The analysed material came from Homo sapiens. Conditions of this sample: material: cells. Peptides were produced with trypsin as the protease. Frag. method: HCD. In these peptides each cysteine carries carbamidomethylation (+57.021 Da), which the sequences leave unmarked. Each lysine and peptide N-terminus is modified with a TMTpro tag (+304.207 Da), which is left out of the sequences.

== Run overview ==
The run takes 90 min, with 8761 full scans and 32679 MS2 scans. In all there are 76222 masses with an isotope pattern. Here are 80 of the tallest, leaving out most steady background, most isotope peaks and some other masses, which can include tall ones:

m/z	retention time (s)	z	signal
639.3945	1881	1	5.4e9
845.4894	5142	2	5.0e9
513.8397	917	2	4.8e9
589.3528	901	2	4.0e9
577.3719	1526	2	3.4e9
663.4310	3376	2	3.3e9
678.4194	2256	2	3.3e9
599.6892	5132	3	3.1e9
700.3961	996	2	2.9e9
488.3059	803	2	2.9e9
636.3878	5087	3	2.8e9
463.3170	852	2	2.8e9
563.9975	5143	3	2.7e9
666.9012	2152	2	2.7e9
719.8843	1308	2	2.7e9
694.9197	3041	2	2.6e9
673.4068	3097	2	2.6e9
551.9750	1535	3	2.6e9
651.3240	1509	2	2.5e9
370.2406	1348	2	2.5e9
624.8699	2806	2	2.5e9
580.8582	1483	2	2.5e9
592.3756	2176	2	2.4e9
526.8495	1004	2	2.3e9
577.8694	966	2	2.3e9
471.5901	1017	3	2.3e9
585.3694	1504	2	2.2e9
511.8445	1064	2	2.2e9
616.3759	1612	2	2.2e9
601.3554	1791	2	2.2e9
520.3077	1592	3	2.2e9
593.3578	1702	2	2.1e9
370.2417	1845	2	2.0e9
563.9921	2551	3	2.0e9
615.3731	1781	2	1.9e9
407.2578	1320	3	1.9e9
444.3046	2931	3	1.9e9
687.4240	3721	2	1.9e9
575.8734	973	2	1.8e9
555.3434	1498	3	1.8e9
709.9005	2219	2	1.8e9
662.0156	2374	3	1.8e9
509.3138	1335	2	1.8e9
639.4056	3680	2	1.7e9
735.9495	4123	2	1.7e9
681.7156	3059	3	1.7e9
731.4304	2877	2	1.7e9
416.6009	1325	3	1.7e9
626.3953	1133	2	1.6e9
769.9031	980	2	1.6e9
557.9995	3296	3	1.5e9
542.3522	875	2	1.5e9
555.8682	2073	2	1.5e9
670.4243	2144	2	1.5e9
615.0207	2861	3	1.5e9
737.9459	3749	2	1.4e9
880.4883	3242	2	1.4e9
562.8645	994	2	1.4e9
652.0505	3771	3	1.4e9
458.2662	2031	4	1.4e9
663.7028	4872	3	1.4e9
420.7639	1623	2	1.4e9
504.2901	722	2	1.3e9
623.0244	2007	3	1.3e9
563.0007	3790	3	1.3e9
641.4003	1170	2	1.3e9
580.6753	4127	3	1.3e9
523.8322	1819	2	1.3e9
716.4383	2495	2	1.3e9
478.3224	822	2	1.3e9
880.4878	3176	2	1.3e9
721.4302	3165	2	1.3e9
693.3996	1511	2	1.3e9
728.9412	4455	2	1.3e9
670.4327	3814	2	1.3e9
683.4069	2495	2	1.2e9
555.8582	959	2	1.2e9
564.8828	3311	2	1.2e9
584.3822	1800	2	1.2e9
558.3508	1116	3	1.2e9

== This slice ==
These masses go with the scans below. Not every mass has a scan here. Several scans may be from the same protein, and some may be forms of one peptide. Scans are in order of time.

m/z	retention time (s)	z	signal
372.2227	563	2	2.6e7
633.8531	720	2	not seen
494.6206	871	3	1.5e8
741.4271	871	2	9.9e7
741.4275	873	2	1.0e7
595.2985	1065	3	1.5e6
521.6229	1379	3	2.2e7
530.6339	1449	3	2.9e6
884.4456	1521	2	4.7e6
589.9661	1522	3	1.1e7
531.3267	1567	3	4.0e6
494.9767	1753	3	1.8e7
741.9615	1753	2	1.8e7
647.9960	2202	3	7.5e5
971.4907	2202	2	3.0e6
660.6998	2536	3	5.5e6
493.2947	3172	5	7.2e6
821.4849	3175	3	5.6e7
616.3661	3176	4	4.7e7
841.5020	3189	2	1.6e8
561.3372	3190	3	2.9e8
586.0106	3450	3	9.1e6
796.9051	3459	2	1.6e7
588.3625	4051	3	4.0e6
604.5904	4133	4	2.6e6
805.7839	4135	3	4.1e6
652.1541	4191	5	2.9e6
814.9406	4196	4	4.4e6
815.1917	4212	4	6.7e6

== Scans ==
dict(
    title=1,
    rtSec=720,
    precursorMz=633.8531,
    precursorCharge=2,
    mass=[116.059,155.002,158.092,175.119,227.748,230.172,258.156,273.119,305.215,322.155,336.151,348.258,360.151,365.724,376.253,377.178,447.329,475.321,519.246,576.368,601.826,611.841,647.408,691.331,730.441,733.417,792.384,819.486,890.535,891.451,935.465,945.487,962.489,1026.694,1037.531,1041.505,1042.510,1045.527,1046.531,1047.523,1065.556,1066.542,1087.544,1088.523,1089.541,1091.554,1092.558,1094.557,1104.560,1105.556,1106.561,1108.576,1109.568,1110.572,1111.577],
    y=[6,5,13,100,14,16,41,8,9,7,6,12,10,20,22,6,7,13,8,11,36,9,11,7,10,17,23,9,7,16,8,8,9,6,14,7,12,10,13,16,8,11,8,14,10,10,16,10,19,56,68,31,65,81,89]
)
Peak identities: 175.119 [y1]; 377.178 [y3]; 519.246 [y5]; 691.331 [y7]; 792.384 [y8]; 891.451 [y9]; 376.253 [b1]; 475.321 [b2]; 576.368 [b3]; 647.408 [b4]; 819.486 [b6]; 890.535 [b7]; 158.092 [y1-NH3]; 273.119 [y2-NH3]; 360.151 [y3-NH3]; 730.441 [b5-H2O]; 348.258 [a1]; 447.329 [a2]; 305.215 [whole tag]
Leading candidate: AVTATAASDR
Est. probability: 99%

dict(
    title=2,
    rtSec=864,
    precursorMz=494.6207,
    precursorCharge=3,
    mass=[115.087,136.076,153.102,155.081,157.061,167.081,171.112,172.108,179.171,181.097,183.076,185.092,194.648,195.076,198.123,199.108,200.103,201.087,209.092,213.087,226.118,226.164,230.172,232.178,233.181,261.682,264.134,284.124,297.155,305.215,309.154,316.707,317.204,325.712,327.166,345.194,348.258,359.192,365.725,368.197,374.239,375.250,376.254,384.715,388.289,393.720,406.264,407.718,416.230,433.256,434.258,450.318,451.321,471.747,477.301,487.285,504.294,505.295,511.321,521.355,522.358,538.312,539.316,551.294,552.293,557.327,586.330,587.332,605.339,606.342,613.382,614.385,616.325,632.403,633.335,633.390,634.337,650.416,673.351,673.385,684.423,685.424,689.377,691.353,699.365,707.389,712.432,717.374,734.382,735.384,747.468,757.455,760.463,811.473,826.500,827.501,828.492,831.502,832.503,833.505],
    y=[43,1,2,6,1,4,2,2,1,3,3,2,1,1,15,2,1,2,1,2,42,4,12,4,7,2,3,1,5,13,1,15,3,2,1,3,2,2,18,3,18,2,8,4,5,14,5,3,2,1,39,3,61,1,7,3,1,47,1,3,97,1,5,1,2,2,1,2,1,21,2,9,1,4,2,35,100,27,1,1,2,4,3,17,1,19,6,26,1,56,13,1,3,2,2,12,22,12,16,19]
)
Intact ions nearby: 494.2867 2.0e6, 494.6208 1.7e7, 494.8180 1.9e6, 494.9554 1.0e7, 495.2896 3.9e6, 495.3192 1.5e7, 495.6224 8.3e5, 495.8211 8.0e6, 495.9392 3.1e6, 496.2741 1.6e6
Peak identities: 451.321 [y1]; 226.164 [y1(2+)]; 522.358 [y2]; 261.682 [y2(2+)]; 650.416 [y3]; 325.712 [y3(2+)]; 747.468 [y4]; 374.239 [y4(2+)]; 434.258 [b1]; 505.295 [b2]; 634.337 [b3]; 735.384 [b4]; 632.403 [y3-H2O]; 633.390 [y3-NH3]; 365.725 [y4-NH3(2+)]; 487.285 [b2-H2O]; 616.325 [b3-H2O]; 717.374 [b4-H2O]; 406.264 [a1]; 477.301 [a2]; 606.342 [a3]; 707.389 [a4]; 171.112 [internal TP-CO]; 172.108 [internal QA-CO]; 181.097 [internal TP-H2O]; 183.076 [internal AE-H2O]; 198.123 [internal PQ-CO]; 199.108 [internal TP]; 200.103 [internal QA]; 201.087 [internal AE]; 226.118 [internal PQ]; 297.155 [internal PQA]; 309.154 [internal TPQ-H2O]; 327.166 [internal TPQ]; 305.215 [whole tag]
Leading candidate: EAETPQAK
Est. probability: 99%

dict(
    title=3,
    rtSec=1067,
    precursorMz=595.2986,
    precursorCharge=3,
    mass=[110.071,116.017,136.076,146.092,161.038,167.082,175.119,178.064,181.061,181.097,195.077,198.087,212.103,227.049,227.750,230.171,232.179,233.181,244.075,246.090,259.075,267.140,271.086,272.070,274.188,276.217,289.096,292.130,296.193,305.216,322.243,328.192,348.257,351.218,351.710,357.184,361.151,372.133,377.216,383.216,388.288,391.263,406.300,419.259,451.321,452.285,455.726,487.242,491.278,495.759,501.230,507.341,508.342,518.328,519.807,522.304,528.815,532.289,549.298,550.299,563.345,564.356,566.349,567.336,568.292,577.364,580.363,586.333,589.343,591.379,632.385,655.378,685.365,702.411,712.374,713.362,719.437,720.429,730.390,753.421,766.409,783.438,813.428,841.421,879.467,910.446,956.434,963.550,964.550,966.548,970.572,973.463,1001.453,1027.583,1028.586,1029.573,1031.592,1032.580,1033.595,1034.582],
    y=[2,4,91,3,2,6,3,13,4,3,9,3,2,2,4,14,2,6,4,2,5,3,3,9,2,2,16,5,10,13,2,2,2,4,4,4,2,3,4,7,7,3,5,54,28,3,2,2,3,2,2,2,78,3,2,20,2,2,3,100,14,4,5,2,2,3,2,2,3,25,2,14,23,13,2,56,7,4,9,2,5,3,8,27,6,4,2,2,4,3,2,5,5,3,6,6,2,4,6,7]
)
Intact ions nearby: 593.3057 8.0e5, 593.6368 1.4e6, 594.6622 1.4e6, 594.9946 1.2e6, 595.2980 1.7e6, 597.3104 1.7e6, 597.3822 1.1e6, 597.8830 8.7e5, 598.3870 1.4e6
Peak identities: 451.321 [y1]; 508.342 [y2]; 655.378 [y3]; 328.192 [y3(2+)]; 783.438 [y4]; 419.259 [b1]; 550.299 [b2]; 713.362 [b3]; 841.421 [b4]; 1001.453 [b5]; 591.379 [y3-CH4SO]; 296.193 [y3-CH4SO(2+)]; 719.437 [y4-CH4SO]; 766.409 [y4-NH3]; 879.467 [y5-CH4SO]; 532.289 [b2-H2O]; 391.263 [a1]; 522.304 [a2]; 685.365 [a3]; 813.428 [a4]; 973.463 [a5]; 289.096 [internal QC]; 292.130 [internal YQ]; 136.076 [imm. Y]; 305.216 [whole tag]
Leading candidate: NMYQCQM[Oxidation]GK
Est. probability: 99%

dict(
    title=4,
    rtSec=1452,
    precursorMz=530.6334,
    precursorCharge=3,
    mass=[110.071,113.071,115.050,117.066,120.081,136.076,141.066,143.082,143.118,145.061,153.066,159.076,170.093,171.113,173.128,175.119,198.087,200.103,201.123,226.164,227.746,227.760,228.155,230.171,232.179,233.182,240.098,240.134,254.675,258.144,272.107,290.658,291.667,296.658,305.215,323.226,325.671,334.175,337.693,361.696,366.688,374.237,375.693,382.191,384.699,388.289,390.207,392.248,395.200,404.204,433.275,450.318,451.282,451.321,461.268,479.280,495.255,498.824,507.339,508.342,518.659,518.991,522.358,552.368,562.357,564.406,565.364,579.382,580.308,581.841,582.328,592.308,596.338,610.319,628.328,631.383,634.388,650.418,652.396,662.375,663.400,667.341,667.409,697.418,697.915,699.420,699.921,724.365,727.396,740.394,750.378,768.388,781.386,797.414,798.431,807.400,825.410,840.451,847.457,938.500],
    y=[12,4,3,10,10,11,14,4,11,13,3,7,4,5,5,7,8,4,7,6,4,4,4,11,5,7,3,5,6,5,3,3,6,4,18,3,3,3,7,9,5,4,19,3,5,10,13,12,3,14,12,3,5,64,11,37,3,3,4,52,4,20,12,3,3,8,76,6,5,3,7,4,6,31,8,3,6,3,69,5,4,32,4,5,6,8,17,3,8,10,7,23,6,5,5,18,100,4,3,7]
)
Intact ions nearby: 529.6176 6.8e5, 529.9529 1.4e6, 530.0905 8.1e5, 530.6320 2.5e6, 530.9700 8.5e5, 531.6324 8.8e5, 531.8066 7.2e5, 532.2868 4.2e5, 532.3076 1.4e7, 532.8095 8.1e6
Peak identities: 451.321 [y1]; 226.164 [y1(2+)]; 508.342 [y2]; 254.675 [y2(2+)]; 565.364 [y3]; 652.396 [y4]; 392.248 [b1]; 479.280 [b2]; 610.319 [b3]; 667.341 [b4]; 768.388 [b5]; 825.410 [b6]; 938.500 [b7]; 634.388 [y4-H2O]; 374.237 [y5-H2O(2+)]; 461.268 [b2-H2O]; 592.308 [b3-H2O]; 750.378 [b5-H2O]; 807.400 [b6-H2O]; 451.282 [a2]; 582.328 [a3]; 740.394 [a5]; 797.414 [a6]; 115.050 [internal GG]; 117.066 [internal SG-CO]; 141.066 [internal GT-H2O]; 143.118 [internal GL-CO]; 145.061 [internal SG]; 159.076 [internal GT]; 171.113 [internal GL]; 173.128 [internal LS-CO]; 201.123 [internal LS]; 240.134 [internal GLS-H2O]; 258.144 [internal GLS]; 305.215 [whole tag]
Leading candidate: SSMGTGLSGGK
Est. probability: 99%

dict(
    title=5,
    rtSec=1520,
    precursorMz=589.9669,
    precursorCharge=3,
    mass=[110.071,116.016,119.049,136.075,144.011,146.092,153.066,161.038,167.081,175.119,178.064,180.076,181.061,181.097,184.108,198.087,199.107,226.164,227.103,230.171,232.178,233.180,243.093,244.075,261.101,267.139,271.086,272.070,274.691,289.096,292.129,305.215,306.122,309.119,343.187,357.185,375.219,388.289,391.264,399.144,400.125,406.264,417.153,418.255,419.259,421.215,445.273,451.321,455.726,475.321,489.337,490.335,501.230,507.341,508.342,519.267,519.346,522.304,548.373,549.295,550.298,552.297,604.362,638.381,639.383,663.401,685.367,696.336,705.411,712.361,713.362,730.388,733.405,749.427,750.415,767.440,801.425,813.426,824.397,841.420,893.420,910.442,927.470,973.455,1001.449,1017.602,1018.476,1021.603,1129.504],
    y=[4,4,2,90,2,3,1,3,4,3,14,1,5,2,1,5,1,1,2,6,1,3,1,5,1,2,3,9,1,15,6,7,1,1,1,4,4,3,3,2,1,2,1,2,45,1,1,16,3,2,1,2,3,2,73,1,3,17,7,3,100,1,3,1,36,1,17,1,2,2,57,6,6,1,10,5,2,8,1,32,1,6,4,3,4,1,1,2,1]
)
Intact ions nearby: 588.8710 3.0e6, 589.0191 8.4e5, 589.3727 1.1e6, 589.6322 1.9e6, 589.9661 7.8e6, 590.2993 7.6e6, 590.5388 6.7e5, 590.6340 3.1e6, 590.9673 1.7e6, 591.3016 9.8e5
Against scan 3, the neutral mass is about 16.00 Da lighter. The peaks in common include scan 3's b1, b2, b3, b4, b5, y1 and y2. Moved by the same mass: scan 3's y3 to 639.383, y4 to 767.440.
Peak identities: 451.321 [y1]; 226.164 [y1(2+)]; 508.342 [y2]; 639.383 [y3]; 767.440 [y4]; 927.470 [y5]; 419.259 [b1]; 550.298 [b2]; 713.362 [b3]; 841.420 [b4]; 1001.449 [b5]; 1129.504 [b6]; 749.427 [y4-H2O]; 750.415 [y4-NH3]; 910.442 [y5-NH3]; 455.726 [y5-NH3(2+)]; 696.336 [b3-NH3]; 824.397 [b4-NH3]; 391.264 [a1]; 522.304 [a2]; 685.367 [a3]; 813.426 [a4]; 973.455 [a5]; 261.101 [internal QC-CO]; 289.096 [internal QC]; 292.129 [internal YQ]; 417.153 [internal QCQ]; 136.075 [imm. Y]; 305.215 [whole tag]
Leading candidate: NMYQCQMGK
Est. probability: 99%

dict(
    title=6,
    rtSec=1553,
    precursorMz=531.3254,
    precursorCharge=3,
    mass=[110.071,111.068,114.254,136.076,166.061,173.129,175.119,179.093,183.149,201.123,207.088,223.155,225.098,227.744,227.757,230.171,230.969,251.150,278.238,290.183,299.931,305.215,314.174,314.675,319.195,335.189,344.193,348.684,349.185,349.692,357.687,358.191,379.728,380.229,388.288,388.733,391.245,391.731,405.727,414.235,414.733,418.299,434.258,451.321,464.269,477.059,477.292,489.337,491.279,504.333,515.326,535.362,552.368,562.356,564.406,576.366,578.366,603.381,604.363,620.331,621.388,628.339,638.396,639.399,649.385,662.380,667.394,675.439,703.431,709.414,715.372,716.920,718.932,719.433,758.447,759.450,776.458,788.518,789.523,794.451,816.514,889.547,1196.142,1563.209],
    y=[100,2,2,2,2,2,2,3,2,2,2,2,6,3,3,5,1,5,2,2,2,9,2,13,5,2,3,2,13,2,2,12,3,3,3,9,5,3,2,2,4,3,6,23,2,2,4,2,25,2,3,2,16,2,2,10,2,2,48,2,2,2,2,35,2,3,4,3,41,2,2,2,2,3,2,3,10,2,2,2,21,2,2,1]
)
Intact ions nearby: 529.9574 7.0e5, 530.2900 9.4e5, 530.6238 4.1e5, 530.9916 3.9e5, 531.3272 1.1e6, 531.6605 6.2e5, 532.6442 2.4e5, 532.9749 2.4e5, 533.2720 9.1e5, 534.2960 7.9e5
Peak identities: 451.321 [y1]; 552.368 [y2]; 639.399 [y3]; 776.458 [y4]; 388.733 [y4(2+)]; 889.547 [y5]; 434.258 [b1]; 491.279 [b2]; 604.363 [b3]; 703.431 [b4]; 816.514 [b5]; 477.292 [b6(2+)]; 621.388 [y3-H2O]; 758.447 [y4-H2O]; 379.728 [y4-H2O(2+)]; 576.366 [a3]; 675.439 [a4]; 788.518 [a5]; 207.088 [internal HS-H2O]; 223.155 [internal LH-CO]; 225.098 [internal HS]; 251.150 [internal LH]; 110.071 [imm. H]; 305.215 [whole tag]
Leading candidate: EGIVLHSTK
Est. probability: 99%

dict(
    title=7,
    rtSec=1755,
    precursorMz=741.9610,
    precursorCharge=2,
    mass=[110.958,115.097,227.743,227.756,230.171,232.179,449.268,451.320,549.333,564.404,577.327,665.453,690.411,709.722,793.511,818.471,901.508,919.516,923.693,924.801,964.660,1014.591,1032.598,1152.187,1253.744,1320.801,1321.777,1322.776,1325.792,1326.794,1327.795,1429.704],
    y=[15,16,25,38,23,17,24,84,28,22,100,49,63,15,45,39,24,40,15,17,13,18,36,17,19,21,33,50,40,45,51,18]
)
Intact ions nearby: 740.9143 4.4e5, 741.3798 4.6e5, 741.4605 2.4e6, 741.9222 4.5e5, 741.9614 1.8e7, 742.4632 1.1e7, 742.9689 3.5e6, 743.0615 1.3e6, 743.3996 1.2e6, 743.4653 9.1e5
Peak identities: 451.320 [y1]; 564.404 [y2]; 665.453 [y3]; 793.511 [y4]; 449.268 [b2]; 577.327 [b4]; 690.411 [b5]; 818.471 [b6]; 919.516 [b7]; 1032.598 [b8]; 901.508 [b7-H2O]; 1014.591 [b8-H2O]; 549.333 [a4]
Leading candidate: GSGAIQTIK
Est. probability: 98%

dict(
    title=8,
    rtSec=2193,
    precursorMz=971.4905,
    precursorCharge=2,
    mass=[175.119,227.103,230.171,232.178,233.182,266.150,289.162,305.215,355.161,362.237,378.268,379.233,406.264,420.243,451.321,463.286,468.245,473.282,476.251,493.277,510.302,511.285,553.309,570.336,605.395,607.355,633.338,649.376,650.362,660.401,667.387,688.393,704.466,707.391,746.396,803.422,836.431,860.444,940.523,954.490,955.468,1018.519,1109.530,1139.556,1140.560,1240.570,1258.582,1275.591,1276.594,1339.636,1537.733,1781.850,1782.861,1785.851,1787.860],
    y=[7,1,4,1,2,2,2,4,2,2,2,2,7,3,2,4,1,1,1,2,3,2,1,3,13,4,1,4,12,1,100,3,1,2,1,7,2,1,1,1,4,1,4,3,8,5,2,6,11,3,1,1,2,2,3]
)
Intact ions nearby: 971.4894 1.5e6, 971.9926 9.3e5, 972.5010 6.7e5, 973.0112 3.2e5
Peak identities: 175.119 [y1]; 289.162 [y2]; 473.282 [y4]; 570.336 [y5]; 667.387 [y6]; 1139.556 [y10]; 406.264 [b1]; 463.286 [b2]; 688.393 [b4]; 803.422 [b5]; 860.444 [b6]; 1275.591 [b9]; 553.309 [y5-NH3]; 650.362 [y6-NH3]; 378.268 [a1]; 660.401 [a4]; 266.150 [internal PPA]; 379.233 [internal PPAL]; 493.277 [internal PPALN]; 305.215 [whole tag]
Leading candidate: TGPQN[Deamidated]GWNDPPALNR
Est. probability: 99%

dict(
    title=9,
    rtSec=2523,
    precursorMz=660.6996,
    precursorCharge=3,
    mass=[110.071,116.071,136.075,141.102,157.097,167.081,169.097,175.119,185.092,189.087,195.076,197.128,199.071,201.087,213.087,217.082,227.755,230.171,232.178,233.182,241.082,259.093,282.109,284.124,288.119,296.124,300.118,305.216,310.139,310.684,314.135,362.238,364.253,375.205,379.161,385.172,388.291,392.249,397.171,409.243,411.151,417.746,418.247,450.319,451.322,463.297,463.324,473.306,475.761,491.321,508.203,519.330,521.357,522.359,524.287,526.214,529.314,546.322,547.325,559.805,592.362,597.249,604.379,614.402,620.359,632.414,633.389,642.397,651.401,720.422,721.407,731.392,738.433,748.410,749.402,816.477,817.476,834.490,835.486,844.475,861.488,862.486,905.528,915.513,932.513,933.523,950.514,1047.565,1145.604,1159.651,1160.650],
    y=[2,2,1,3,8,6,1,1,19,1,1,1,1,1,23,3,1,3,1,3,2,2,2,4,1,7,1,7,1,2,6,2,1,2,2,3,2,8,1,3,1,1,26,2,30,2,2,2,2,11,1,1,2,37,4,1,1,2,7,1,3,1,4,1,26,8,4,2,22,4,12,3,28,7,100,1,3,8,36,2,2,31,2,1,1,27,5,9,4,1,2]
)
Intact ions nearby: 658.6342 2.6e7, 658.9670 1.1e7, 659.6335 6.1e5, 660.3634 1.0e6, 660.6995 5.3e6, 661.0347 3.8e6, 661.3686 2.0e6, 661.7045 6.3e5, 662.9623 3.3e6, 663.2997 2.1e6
Peak identities: 451.322 [y1]; 522.359 [y2]; 651.401 [y3]; 738.433 [y4]; 835.486 [y5]; 418.247 [y5(2+)]; 950.514 [y6]; 475.761 [y6(2+)]; 1047.565 [y7]; 524.287 [y7(2+)]; 559.805 [y8(2+)]; 392.249 [b1]; 491.321 [b2]; 620.359 [b3]; 749.402 [b4]; 862.486 [b5]; 933.523 [b6]; 1145.604 [b8]; 633.389 [y3-H2O]; 720.422 [y4-H2O]; 721.407 [y4-NH3]; 817.476 [y5-H2O]; 409.243 [y5-H2O(2+)]; 473.306 [b2-H2O]; 731.392 [b4-H2O]; 844.475 [b5-H2O]; 915.513 [b6-H2O]; 364.253 [a1]; 463.324 [a2]; 592.362 [a3]; 834.490 [a5]; 905.528 [a6]; 141.102 [internal AP-CO]; 157.097 [internal PS-CO]; 167.081 [internal PS-H2O]; 169.097 [internal AP]; 185.092 [internal PS]; 189.087 [internal SE-CO]; 199.071 [internal SE-H2O]; 201.087 [internal EA]; 213.087 [internal PD]; 217.082 [internal SE]; 241.082 [internal EE-H2O]; 259.093 [internal EE]; 282.109 [internal DPS-H2O]; 284.124 [internal APD]; 288.119 [internal SEA]; 296.124 [internal PSE-H2O]; 300.118 [internal DPS]; 310.139 [internal PDP]; 314.135 [internal PSE]; 385.172 [internal PSEA]; 397.171 [internal PDPS]; 526.214 [internal PDPSE]; 597.249 [internal PDPSEA]; 305.216 [whole tag]
Leading candidate: SVEEIAPDPSEAK
Est. probability: 99%

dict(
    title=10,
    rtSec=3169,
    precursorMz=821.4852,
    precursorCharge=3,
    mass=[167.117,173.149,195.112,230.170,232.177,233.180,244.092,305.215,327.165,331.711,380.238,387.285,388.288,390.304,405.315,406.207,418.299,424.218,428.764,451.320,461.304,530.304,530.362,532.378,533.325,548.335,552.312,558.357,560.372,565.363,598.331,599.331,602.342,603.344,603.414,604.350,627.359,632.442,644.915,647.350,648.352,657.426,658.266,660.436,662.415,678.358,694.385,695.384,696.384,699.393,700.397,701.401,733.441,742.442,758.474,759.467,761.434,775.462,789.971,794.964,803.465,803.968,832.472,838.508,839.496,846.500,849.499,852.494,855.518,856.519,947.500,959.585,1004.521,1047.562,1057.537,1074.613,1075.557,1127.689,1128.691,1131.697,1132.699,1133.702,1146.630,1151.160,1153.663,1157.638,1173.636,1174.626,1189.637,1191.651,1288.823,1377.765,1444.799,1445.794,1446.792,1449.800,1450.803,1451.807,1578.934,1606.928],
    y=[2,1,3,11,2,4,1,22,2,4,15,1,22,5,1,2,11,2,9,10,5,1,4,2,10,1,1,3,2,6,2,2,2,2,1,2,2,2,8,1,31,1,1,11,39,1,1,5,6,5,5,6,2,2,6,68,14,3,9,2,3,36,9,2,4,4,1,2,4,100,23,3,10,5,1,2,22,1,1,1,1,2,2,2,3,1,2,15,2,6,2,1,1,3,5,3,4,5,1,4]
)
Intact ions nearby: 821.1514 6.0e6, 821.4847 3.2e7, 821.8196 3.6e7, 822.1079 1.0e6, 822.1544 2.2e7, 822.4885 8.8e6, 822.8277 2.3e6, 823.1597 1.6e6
Peak identities: 451.320 [y1]; 565.363 [y2]; 662.415 [y3]; 331.711 [y3(2+)]; 759.467 [y4]; 380.238 [y4(2+)]; 856.519 [y5]; 428.764 [y5(2+)]; 1288.823 [y6]; 644.915 [y6(2+)]; 758.474 [y9(2+)]; 418.299 [b1]; 533.325 [b2]; 648.352 [b3]; 761.434 [b4]; 832.472 [b5]; 947.500 [b6]; 1004.521 [b7]; 1075.557 [b8]; 1174.626 [b9]; 1606.928 [b10]; 803.968 [b10(2+)]; 852.494 [b11(2+)]; 548.335 [y2-NH3]; 742.442 [y4-NH3]; 839.496 [y5-NH3]; 794.964 [b10-H2O(2+)]; 390.304 [a1]; 733.441 [a4]; 1047.562 [a8]; 1146.630 [a9]; 1578.934 [a10]; 167.117 [internal PP-CO]; 195.112 [internal PP]; 244.092 [internal ADG]; 406.207 [internal PPPN]; 530.362 [internal KP]; 532.378 [internal VK]; 603.414 [internal AVK]; 660.436 [internal GAVK]; 305.215 [whole tag]
Leading candidate: IDDIADGAVKPPPNK
Est. probability: 99%

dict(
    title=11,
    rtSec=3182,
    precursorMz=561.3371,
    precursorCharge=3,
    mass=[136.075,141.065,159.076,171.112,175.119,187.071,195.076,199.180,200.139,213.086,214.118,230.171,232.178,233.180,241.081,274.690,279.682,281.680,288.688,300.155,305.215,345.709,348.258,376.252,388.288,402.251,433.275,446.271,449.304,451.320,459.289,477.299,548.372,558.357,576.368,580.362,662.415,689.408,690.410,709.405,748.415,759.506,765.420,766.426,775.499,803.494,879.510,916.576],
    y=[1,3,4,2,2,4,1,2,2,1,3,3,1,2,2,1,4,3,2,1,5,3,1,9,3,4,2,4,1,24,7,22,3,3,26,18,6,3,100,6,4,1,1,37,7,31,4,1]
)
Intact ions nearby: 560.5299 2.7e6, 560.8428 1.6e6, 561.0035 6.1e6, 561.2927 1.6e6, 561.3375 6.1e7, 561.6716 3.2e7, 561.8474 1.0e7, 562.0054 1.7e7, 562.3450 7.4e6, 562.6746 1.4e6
Peak identities: 451.320 [y1]; 580.362 [y2]; 709.405 [y3]; 766.426 [y4]; 879.510 [y5]; 376.252 [b1]; 477.299 [b2]; 576.368 [b3]; 690.410 [b4]; 803.494 [b5]; 916.576 [b6]; 281.680 [y2-H2O(2+)]; 748.415 [y4-H2O]; 459.289 [b2-H2O]; 558.357 [b3-H2O]; 348.258 [a1]; 449.304 [a2]; 548.372 [a3]; 662.415 [a4]; 775.499 [a5]; 159.076 [internal GE-CO]; 171.112 [internal LG]; 187.071 [internal GE]; 214.118 [internal VN]; 300.155 [internal LGE]; 305.215 [whole tag]
Leading candidate: ATVNLLGEEK
Est. probability: 99%

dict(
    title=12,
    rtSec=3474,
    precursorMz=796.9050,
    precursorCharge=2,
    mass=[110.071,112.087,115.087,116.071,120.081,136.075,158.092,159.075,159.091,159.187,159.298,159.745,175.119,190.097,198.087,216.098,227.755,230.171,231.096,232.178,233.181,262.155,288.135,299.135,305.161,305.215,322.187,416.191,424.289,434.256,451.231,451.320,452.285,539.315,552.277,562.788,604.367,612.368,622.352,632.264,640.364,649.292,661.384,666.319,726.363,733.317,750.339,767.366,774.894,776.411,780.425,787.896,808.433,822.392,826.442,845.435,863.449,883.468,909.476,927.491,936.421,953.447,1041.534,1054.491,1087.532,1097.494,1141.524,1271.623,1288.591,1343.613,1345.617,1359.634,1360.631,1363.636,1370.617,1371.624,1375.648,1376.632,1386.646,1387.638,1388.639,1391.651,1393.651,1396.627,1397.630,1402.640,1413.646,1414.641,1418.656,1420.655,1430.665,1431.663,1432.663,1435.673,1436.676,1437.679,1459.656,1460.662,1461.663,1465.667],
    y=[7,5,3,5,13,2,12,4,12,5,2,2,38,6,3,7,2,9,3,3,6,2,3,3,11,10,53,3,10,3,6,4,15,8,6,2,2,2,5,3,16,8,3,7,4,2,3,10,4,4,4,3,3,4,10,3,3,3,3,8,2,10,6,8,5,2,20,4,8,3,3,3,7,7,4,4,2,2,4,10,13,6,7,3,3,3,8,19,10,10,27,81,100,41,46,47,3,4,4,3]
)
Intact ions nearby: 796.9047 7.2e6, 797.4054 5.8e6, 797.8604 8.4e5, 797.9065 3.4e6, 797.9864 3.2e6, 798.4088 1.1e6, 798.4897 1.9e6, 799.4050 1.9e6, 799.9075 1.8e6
Peak identities: 175.119 [y1]; 322.187 [y2]; 451.231 [y3]; 552.277 [y4]; 666.319 [y5]; 767.366 [y6]; 953.447 [y7]; 1054.491 [y8]; 1141.524 [y9]; 452.285 [b1]; 539.315 [b2]; 640.364 [b3]; 826.442 [b4]; 927.491 [b5]; 1041.534 [b6]; 1271.623 [b8]; 158.092 [y1-NH3]; 305.161 [y2-NH3]; 649.292 [y5-NH3]; 750.339 [y6-NH3]; 936.421 [y7-NH3]; 622.352 [b3-H2O]; 808.433 [b4-H2O]; 909.476 [b5-H2O]; 424.289 [a1]; 612.368 [a3]; 787.896 [precursor-H2O(2+)]; 112.087 [imm. R-NH3]; 120.081 [imm. F]; 159.091 [imm. W]; 305.215 [whole tag]
Leading candidate: FSTWTNTEFR
Est. probability: 99%

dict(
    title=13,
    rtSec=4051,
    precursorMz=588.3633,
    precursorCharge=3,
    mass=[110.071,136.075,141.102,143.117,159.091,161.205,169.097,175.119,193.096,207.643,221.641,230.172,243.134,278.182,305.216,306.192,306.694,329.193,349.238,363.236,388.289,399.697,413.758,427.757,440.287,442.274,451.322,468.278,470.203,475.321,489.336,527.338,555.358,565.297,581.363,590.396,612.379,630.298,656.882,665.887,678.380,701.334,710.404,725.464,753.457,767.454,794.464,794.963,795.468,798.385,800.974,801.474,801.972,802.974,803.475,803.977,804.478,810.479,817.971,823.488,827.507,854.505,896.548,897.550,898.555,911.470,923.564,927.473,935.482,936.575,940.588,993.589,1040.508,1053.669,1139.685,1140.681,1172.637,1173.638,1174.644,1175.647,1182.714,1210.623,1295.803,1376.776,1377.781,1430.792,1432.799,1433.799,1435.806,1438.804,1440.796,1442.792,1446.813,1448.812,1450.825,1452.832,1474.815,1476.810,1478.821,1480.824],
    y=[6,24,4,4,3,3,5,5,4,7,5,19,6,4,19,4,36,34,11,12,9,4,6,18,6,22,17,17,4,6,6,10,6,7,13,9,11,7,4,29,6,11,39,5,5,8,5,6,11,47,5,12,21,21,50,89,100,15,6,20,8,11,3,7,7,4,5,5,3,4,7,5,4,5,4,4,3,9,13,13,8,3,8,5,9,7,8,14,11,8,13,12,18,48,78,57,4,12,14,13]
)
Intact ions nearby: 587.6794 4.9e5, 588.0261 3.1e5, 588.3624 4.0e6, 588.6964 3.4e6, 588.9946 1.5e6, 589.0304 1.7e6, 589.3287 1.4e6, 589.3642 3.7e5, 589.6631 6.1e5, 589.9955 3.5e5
Peak identities: 451.322 [y1]; 827.507 [y4]; 940.588 [y5]; 1053.669 [y6]; 527.338 [y6(2+)]; 1182.714 [y7]; 1295.803 [y8]; 468.278 [b1]; 581.363 [b2]; 710.404 [b3]; 823.488 [b4]; 936.575 [b5]; 993.589 [b6]; 656.882 [b8(2+)]; 590.396 [y2-NH3]; 753.457 [y3-NH3]; 810.479 [y4-NH3]; 923.564 [y5-NH3]; 440.287 [a1]; 136.075 [imm. Y]; 305.216 [whole tag]
Leading candidate: YLELLGYRK
Est. probability: 99%
Probably mixed in: HLGLEIPAWDGPR (3+), giving 175.119 [y1]; 329.193 [y3]; 555.358 [b2]; 612.379 [b3]; 630.298 [y5]; 701.334 [y6]; 725.464 [b4]; 798.385 [y7]; 854.505 [b5]; 911.470 [y8]; 1210.623 [y11]

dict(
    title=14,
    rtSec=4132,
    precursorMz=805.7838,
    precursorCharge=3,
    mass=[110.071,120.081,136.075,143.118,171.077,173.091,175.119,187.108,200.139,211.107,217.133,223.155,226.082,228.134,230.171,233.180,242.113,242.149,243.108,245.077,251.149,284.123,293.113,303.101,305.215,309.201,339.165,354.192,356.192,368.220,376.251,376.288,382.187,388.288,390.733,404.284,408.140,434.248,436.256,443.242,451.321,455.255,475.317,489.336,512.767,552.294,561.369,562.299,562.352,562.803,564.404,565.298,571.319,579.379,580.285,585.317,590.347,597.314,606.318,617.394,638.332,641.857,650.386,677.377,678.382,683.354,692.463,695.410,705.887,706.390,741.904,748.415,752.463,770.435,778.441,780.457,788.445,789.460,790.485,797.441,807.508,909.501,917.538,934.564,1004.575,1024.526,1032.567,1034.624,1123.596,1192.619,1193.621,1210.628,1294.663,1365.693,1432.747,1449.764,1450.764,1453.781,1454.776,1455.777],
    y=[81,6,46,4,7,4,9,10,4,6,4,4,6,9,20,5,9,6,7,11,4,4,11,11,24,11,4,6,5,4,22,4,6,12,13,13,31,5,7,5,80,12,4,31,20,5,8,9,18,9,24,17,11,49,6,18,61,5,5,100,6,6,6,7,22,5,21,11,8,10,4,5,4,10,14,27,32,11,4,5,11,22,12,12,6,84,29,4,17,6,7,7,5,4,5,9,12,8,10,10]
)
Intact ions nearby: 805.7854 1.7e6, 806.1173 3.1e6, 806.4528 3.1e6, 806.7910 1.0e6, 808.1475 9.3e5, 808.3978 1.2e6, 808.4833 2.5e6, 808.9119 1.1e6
Peak identities: 451.321 [y1]; 579.379 [y2]; 692.463 [y3]; 934.564 [y5]; 376.251 [b1]; 489.336 [b2]; 617.394 [b3]; 780.457 [b4]; 909.501 [b5]; 1024.526 [b6]; 1123.596 [b7]; 1210.628 [b8]; 561.369 [y2-H2O]; 562.352 [y2-NH3]; 917.538 [y5-NH3]; 1192.619 [b8-H2O]; 1365.693 [b10-NH3]; 752.463 [a4]; 356.192 [internal QNL]; 408.140 [internal YED]; 136.075 [imm. Y]; 305.215 [whole tag]; 1193.621 [b8-H2O M+1]
Leading candidate: ALQYEDVSTAVQNLQK
Est. probability: 99%

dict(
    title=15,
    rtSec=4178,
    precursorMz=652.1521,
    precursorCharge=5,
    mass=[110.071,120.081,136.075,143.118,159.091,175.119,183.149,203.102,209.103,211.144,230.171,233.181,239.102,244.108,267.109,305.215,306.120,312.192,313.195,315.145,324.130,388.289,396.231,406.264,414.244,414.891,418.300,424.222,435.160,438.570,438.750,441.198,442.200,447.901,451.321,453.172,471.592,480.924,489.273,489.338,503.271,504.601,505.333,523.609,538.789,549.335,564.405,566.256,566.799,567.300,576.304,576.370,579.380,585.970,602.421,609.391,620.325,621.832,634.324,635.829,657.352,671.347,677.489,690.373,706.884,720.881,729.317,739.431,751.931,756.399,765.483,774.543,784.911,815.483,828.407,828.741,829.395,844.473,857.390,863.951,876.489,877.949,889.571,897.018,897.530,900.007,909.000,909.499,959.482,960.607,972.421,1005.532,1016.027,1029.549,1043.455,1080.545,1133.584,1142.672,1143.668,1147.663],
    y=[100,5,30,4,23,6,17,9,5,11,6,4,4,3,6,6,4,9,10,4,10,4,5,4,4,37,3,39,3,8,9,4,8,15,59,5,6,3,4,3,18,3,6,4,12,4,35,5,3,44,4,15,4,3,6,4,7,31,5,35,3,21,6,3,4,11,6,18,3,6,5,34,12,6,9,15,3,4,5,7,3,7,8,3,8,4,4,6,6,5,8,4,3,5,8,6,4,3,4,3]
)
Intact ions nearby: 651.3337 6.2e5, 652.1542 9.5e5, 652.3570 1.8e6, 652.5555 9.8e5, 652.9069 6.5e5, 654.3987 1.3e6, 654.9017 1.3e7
Peak identities: 451.321 [y1]; 564.405 [y2]; 677.489 [y3]; 774.543 [y4]; 889.571 [y5]; 960.607 [y6]; 549.335 [y7(2+)]; 751.931 [y10(2+)]; 909.000 [y13(2+)]; 406.264 [b1]; 505.333 [b2]; 576.370 [b3]; 739.431 [b4]; 876.489 [b5]; 438.750 [b5(2+)]; 1005.532 [b6]; 503.271 [b6(2+)]; 538.789 [b7(2+)]; 1133.584 [b8]; 567.300 [b8(2+)]; 635.829 [b9(2+)]; 424.222 [b9(3+)]; 671.347 [b10(2+)]; 447.901 [b10(3+)]; 720.881 [b11(2+)]; 480.924 [b11(3+)]; 756.399 [b12(2+)]; 504.601 [b12(3+)]; 784.911 [b13(2+)]; 523.609 [b13(3+)]; 877.949 [b14(2+)]; 959.482 [b15(2+)]; 1016.027 [b16(2+)]; 1080.545 [b17(2+)]; 828.407 [b20(3+)]; 183.149 [internal PL-CO]; 209.103 [internal HA]; 211.144 [internal PL]; 244.108 [internal GW]; 267.109 [internal HE]; 315.145 [internal AGW]; 324.130 [internal HAD]; 453.172 [internal EHAD]; 110.071 [imm. H]; 136.075 [imm. Y]; 159.091 [imm. W]; 305.215 [whole tag]; 828.741 [b20(3+) M+1]; 909.499 [y13(2+) M+1]
Leading candidate: TVAYHEAGHAVAGWYLEHADPLLK
Est. probability: 99%

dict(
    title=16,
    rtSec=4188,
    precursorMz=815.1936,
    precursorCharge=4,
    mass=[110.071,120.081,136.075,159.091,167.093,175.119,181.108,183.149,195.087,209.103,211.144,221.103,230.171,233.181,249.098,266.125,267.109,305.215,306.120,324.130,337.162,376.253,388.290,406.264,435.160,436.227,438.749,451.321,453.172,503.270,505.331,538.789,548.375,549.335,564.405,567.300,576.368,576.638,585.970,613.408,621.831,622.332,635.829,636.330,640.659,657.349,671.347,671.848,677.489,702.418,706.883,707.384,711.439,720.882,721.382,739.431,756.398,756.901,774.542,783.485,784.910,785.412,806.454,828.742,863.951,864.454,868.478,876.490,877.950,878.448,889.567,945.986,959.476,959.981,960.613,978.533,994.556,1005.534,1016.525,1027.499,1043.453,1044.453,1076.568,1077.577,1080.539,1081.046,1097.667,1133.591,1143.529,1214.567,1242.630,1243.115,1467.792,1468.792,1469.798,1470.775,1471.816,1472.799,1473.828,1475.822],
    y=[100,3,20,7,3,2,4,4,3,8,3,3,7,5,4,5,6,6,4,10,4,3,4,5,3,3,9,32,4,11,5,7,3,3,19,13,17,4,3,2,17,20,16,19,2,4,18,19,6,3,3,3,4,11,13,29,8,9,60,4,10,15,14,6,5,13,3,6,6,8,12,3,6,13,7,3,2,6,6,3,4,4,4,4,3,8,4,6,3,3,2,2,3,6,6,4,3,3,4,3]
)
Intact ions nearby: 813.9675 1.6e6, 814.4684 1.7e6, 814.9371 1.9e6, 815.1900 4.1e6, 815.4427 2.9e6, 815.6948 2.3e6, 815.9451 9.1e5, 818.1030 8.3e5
Peak identities: 451.321 [y1]; 564.405 [y2]; 677.489 [y3]; 774.542 [y4]; 889.567 [y5]; 960.613 [y6]; 1097.667 [y7]; 549.335 [y7(2+)]; 406.264 [b1]; 505.331 [b2]; 576.368 [b3]; 739.431 [b4]; 876.490 [b5]; 438.749 [b5(2+)]; 1005.534 [b6]; 503.270 [b6(2+)]; 1076.568 [b7]; 538.789 [b7(2+)]; 1133.591 [b8]; 567.300 [b8(2+)]; 635.829 [b9(2+)]; 671.347 [b10(2+)]; 720.882 [b11(2+)]; 756.398 [b12(2+)]; 784.910 [b13(2+)]; 877.950 [b14(2+)]; 959.476 [b15(2+)]; 1080.539 [b17(2+)]; 548.375 [a3]; 711.439 [a4]; 167.093 [internal GH-CO]; 181.108 [internal HA-CO]; 183.149 [internal PL-CO]; 195.087 [internal GH]; 209.103 [internal HA]; 211.144 [internal PL]; 249.098 [internal HE-H2O]; 266.125 [internal AGH]; 267.109 [internal HE]; 324.130 [internal HAD]; 337.162 [internal AGHA]; 453.172 [internal EHAD]; 110.071 [imm. H]; 136.075 [imm. Y]; 159.091 [imm. W]; 305.215 [whole tag]; 636.330 [b9(2+) M+1]; 671.848 [b10(2+) M+1]; 721.382 [b11(2+) M+1]; 756.901 [b12(2+) M+1]; 785.412 [b13(2+) M+1]; 878.448 [b14(2+) M+1]; 959.981 [b15(2+) M+1]; 1077.577 [b7 M+1]; 1081.046 [b17(2+) M+1]
Leading candidate: TVAYHEAGHAVAGWYLEHADPLLK as its M+1 isotope
Est. probability: 99%

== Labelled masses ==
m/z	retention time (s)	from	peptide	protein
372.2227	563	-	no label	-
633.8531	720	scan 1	AVTATAASDR	HDGFL2
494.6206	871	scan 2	EAETPQAK	NOLC1
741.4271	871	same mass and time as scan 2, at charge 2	EAETPQAK	NOLC1
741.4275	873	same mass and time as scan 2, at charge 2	EAETPQAK	NOLC1
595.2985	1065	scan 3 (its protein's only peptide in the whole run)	NMYQCQM[Oxidation]GK	POLR1B (rests on one peptide)
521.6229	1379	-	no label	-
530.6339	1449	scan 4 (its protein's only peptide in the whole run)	SSMGTGLSGGK	CRY1 (rests on one peptide)
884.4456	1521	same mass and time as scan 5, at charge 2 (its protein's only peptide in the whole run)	NMYQCQMGK	POLR1B (rests on one peptide)
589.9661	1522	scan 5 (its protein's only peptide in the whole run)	NMYQCQMGK	POLR1B (rests on one peptide)
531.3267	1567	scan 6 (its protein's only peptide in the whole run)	EGIVLHSTK	GNE (rests on one peptide)
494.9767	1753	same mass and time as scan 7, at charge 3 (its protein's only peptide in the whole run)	GSGAIQTIK	CDKN3 (rests on one peptide)
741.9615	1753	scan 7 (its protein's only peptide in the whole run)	GSGAIQTIK	CDKN3 (rests on one peptide)
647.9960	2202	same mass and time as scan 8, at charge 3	TGPQN[Deamidated]GWNDPPALNR	SEC31A
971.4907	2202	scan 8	TGPQN[Deamidated]GWNDPPALNR	SEC31A
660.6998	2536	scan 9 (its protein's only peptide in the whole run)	SVEEIAPDPSEAK	RAD18 (rests on one peptide)
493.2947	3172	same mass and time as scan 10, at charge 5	IDDIADGAVKPPPNK	HDGFL2
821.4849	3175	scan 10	IDDIADGAVKPPPNK	HDGFL2
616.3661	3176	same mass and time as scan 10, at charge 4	IDDIADGAVKPPPNK	HDGFL2
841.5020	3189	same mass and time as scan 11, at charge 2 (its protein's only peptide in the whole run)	ATVNLLGEEK	REEP5 (rests on one peptide)
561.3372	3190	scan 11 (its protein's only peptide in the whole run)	ATVNLLGEEK	REEP5 (rests on one peptide)
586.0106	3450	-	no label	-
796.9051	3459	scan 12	FSTWTNTEFR	EPHX1
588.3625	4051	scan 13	YLELLGYRK	SEC31A
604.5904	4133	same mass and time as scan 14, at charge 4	ALQYEDVSTAVQNLQK	VTA1
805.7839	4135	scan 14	ALQYEDVSTAVQNLQK	VTA1
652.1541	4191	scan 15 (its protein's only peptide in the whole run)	TVAYHEAGHAVAGWYLEHADPLLK	AFG3L2 (rests on one peptide)
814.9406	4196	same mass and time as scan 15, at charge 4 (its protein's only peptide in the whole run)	TVAYHEAGHAVAGWYLEHADPLLK	AFG3L2 (rests on one peptide)
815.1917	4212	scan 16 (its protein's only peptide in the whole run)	TVAYHEAGHAVAGWYLEHADPLLK as its M+1 isotope	AFG3L2 (rests on one peptide)

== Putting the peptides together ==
- Scans 1 and 10: 2 peptides of Hepatoma-derived growth factor-related protein 2 (HDGFL2, Q7Z4V5). These scans cover residues 25-39 and 130-139 of its 671 residues.
- Scans 8 and 13: 2 peptides of Protein transport protein Sec31A (SEC31A, O94979). These scans cover residues 489-497 and 989-1003 of its 1220 residues.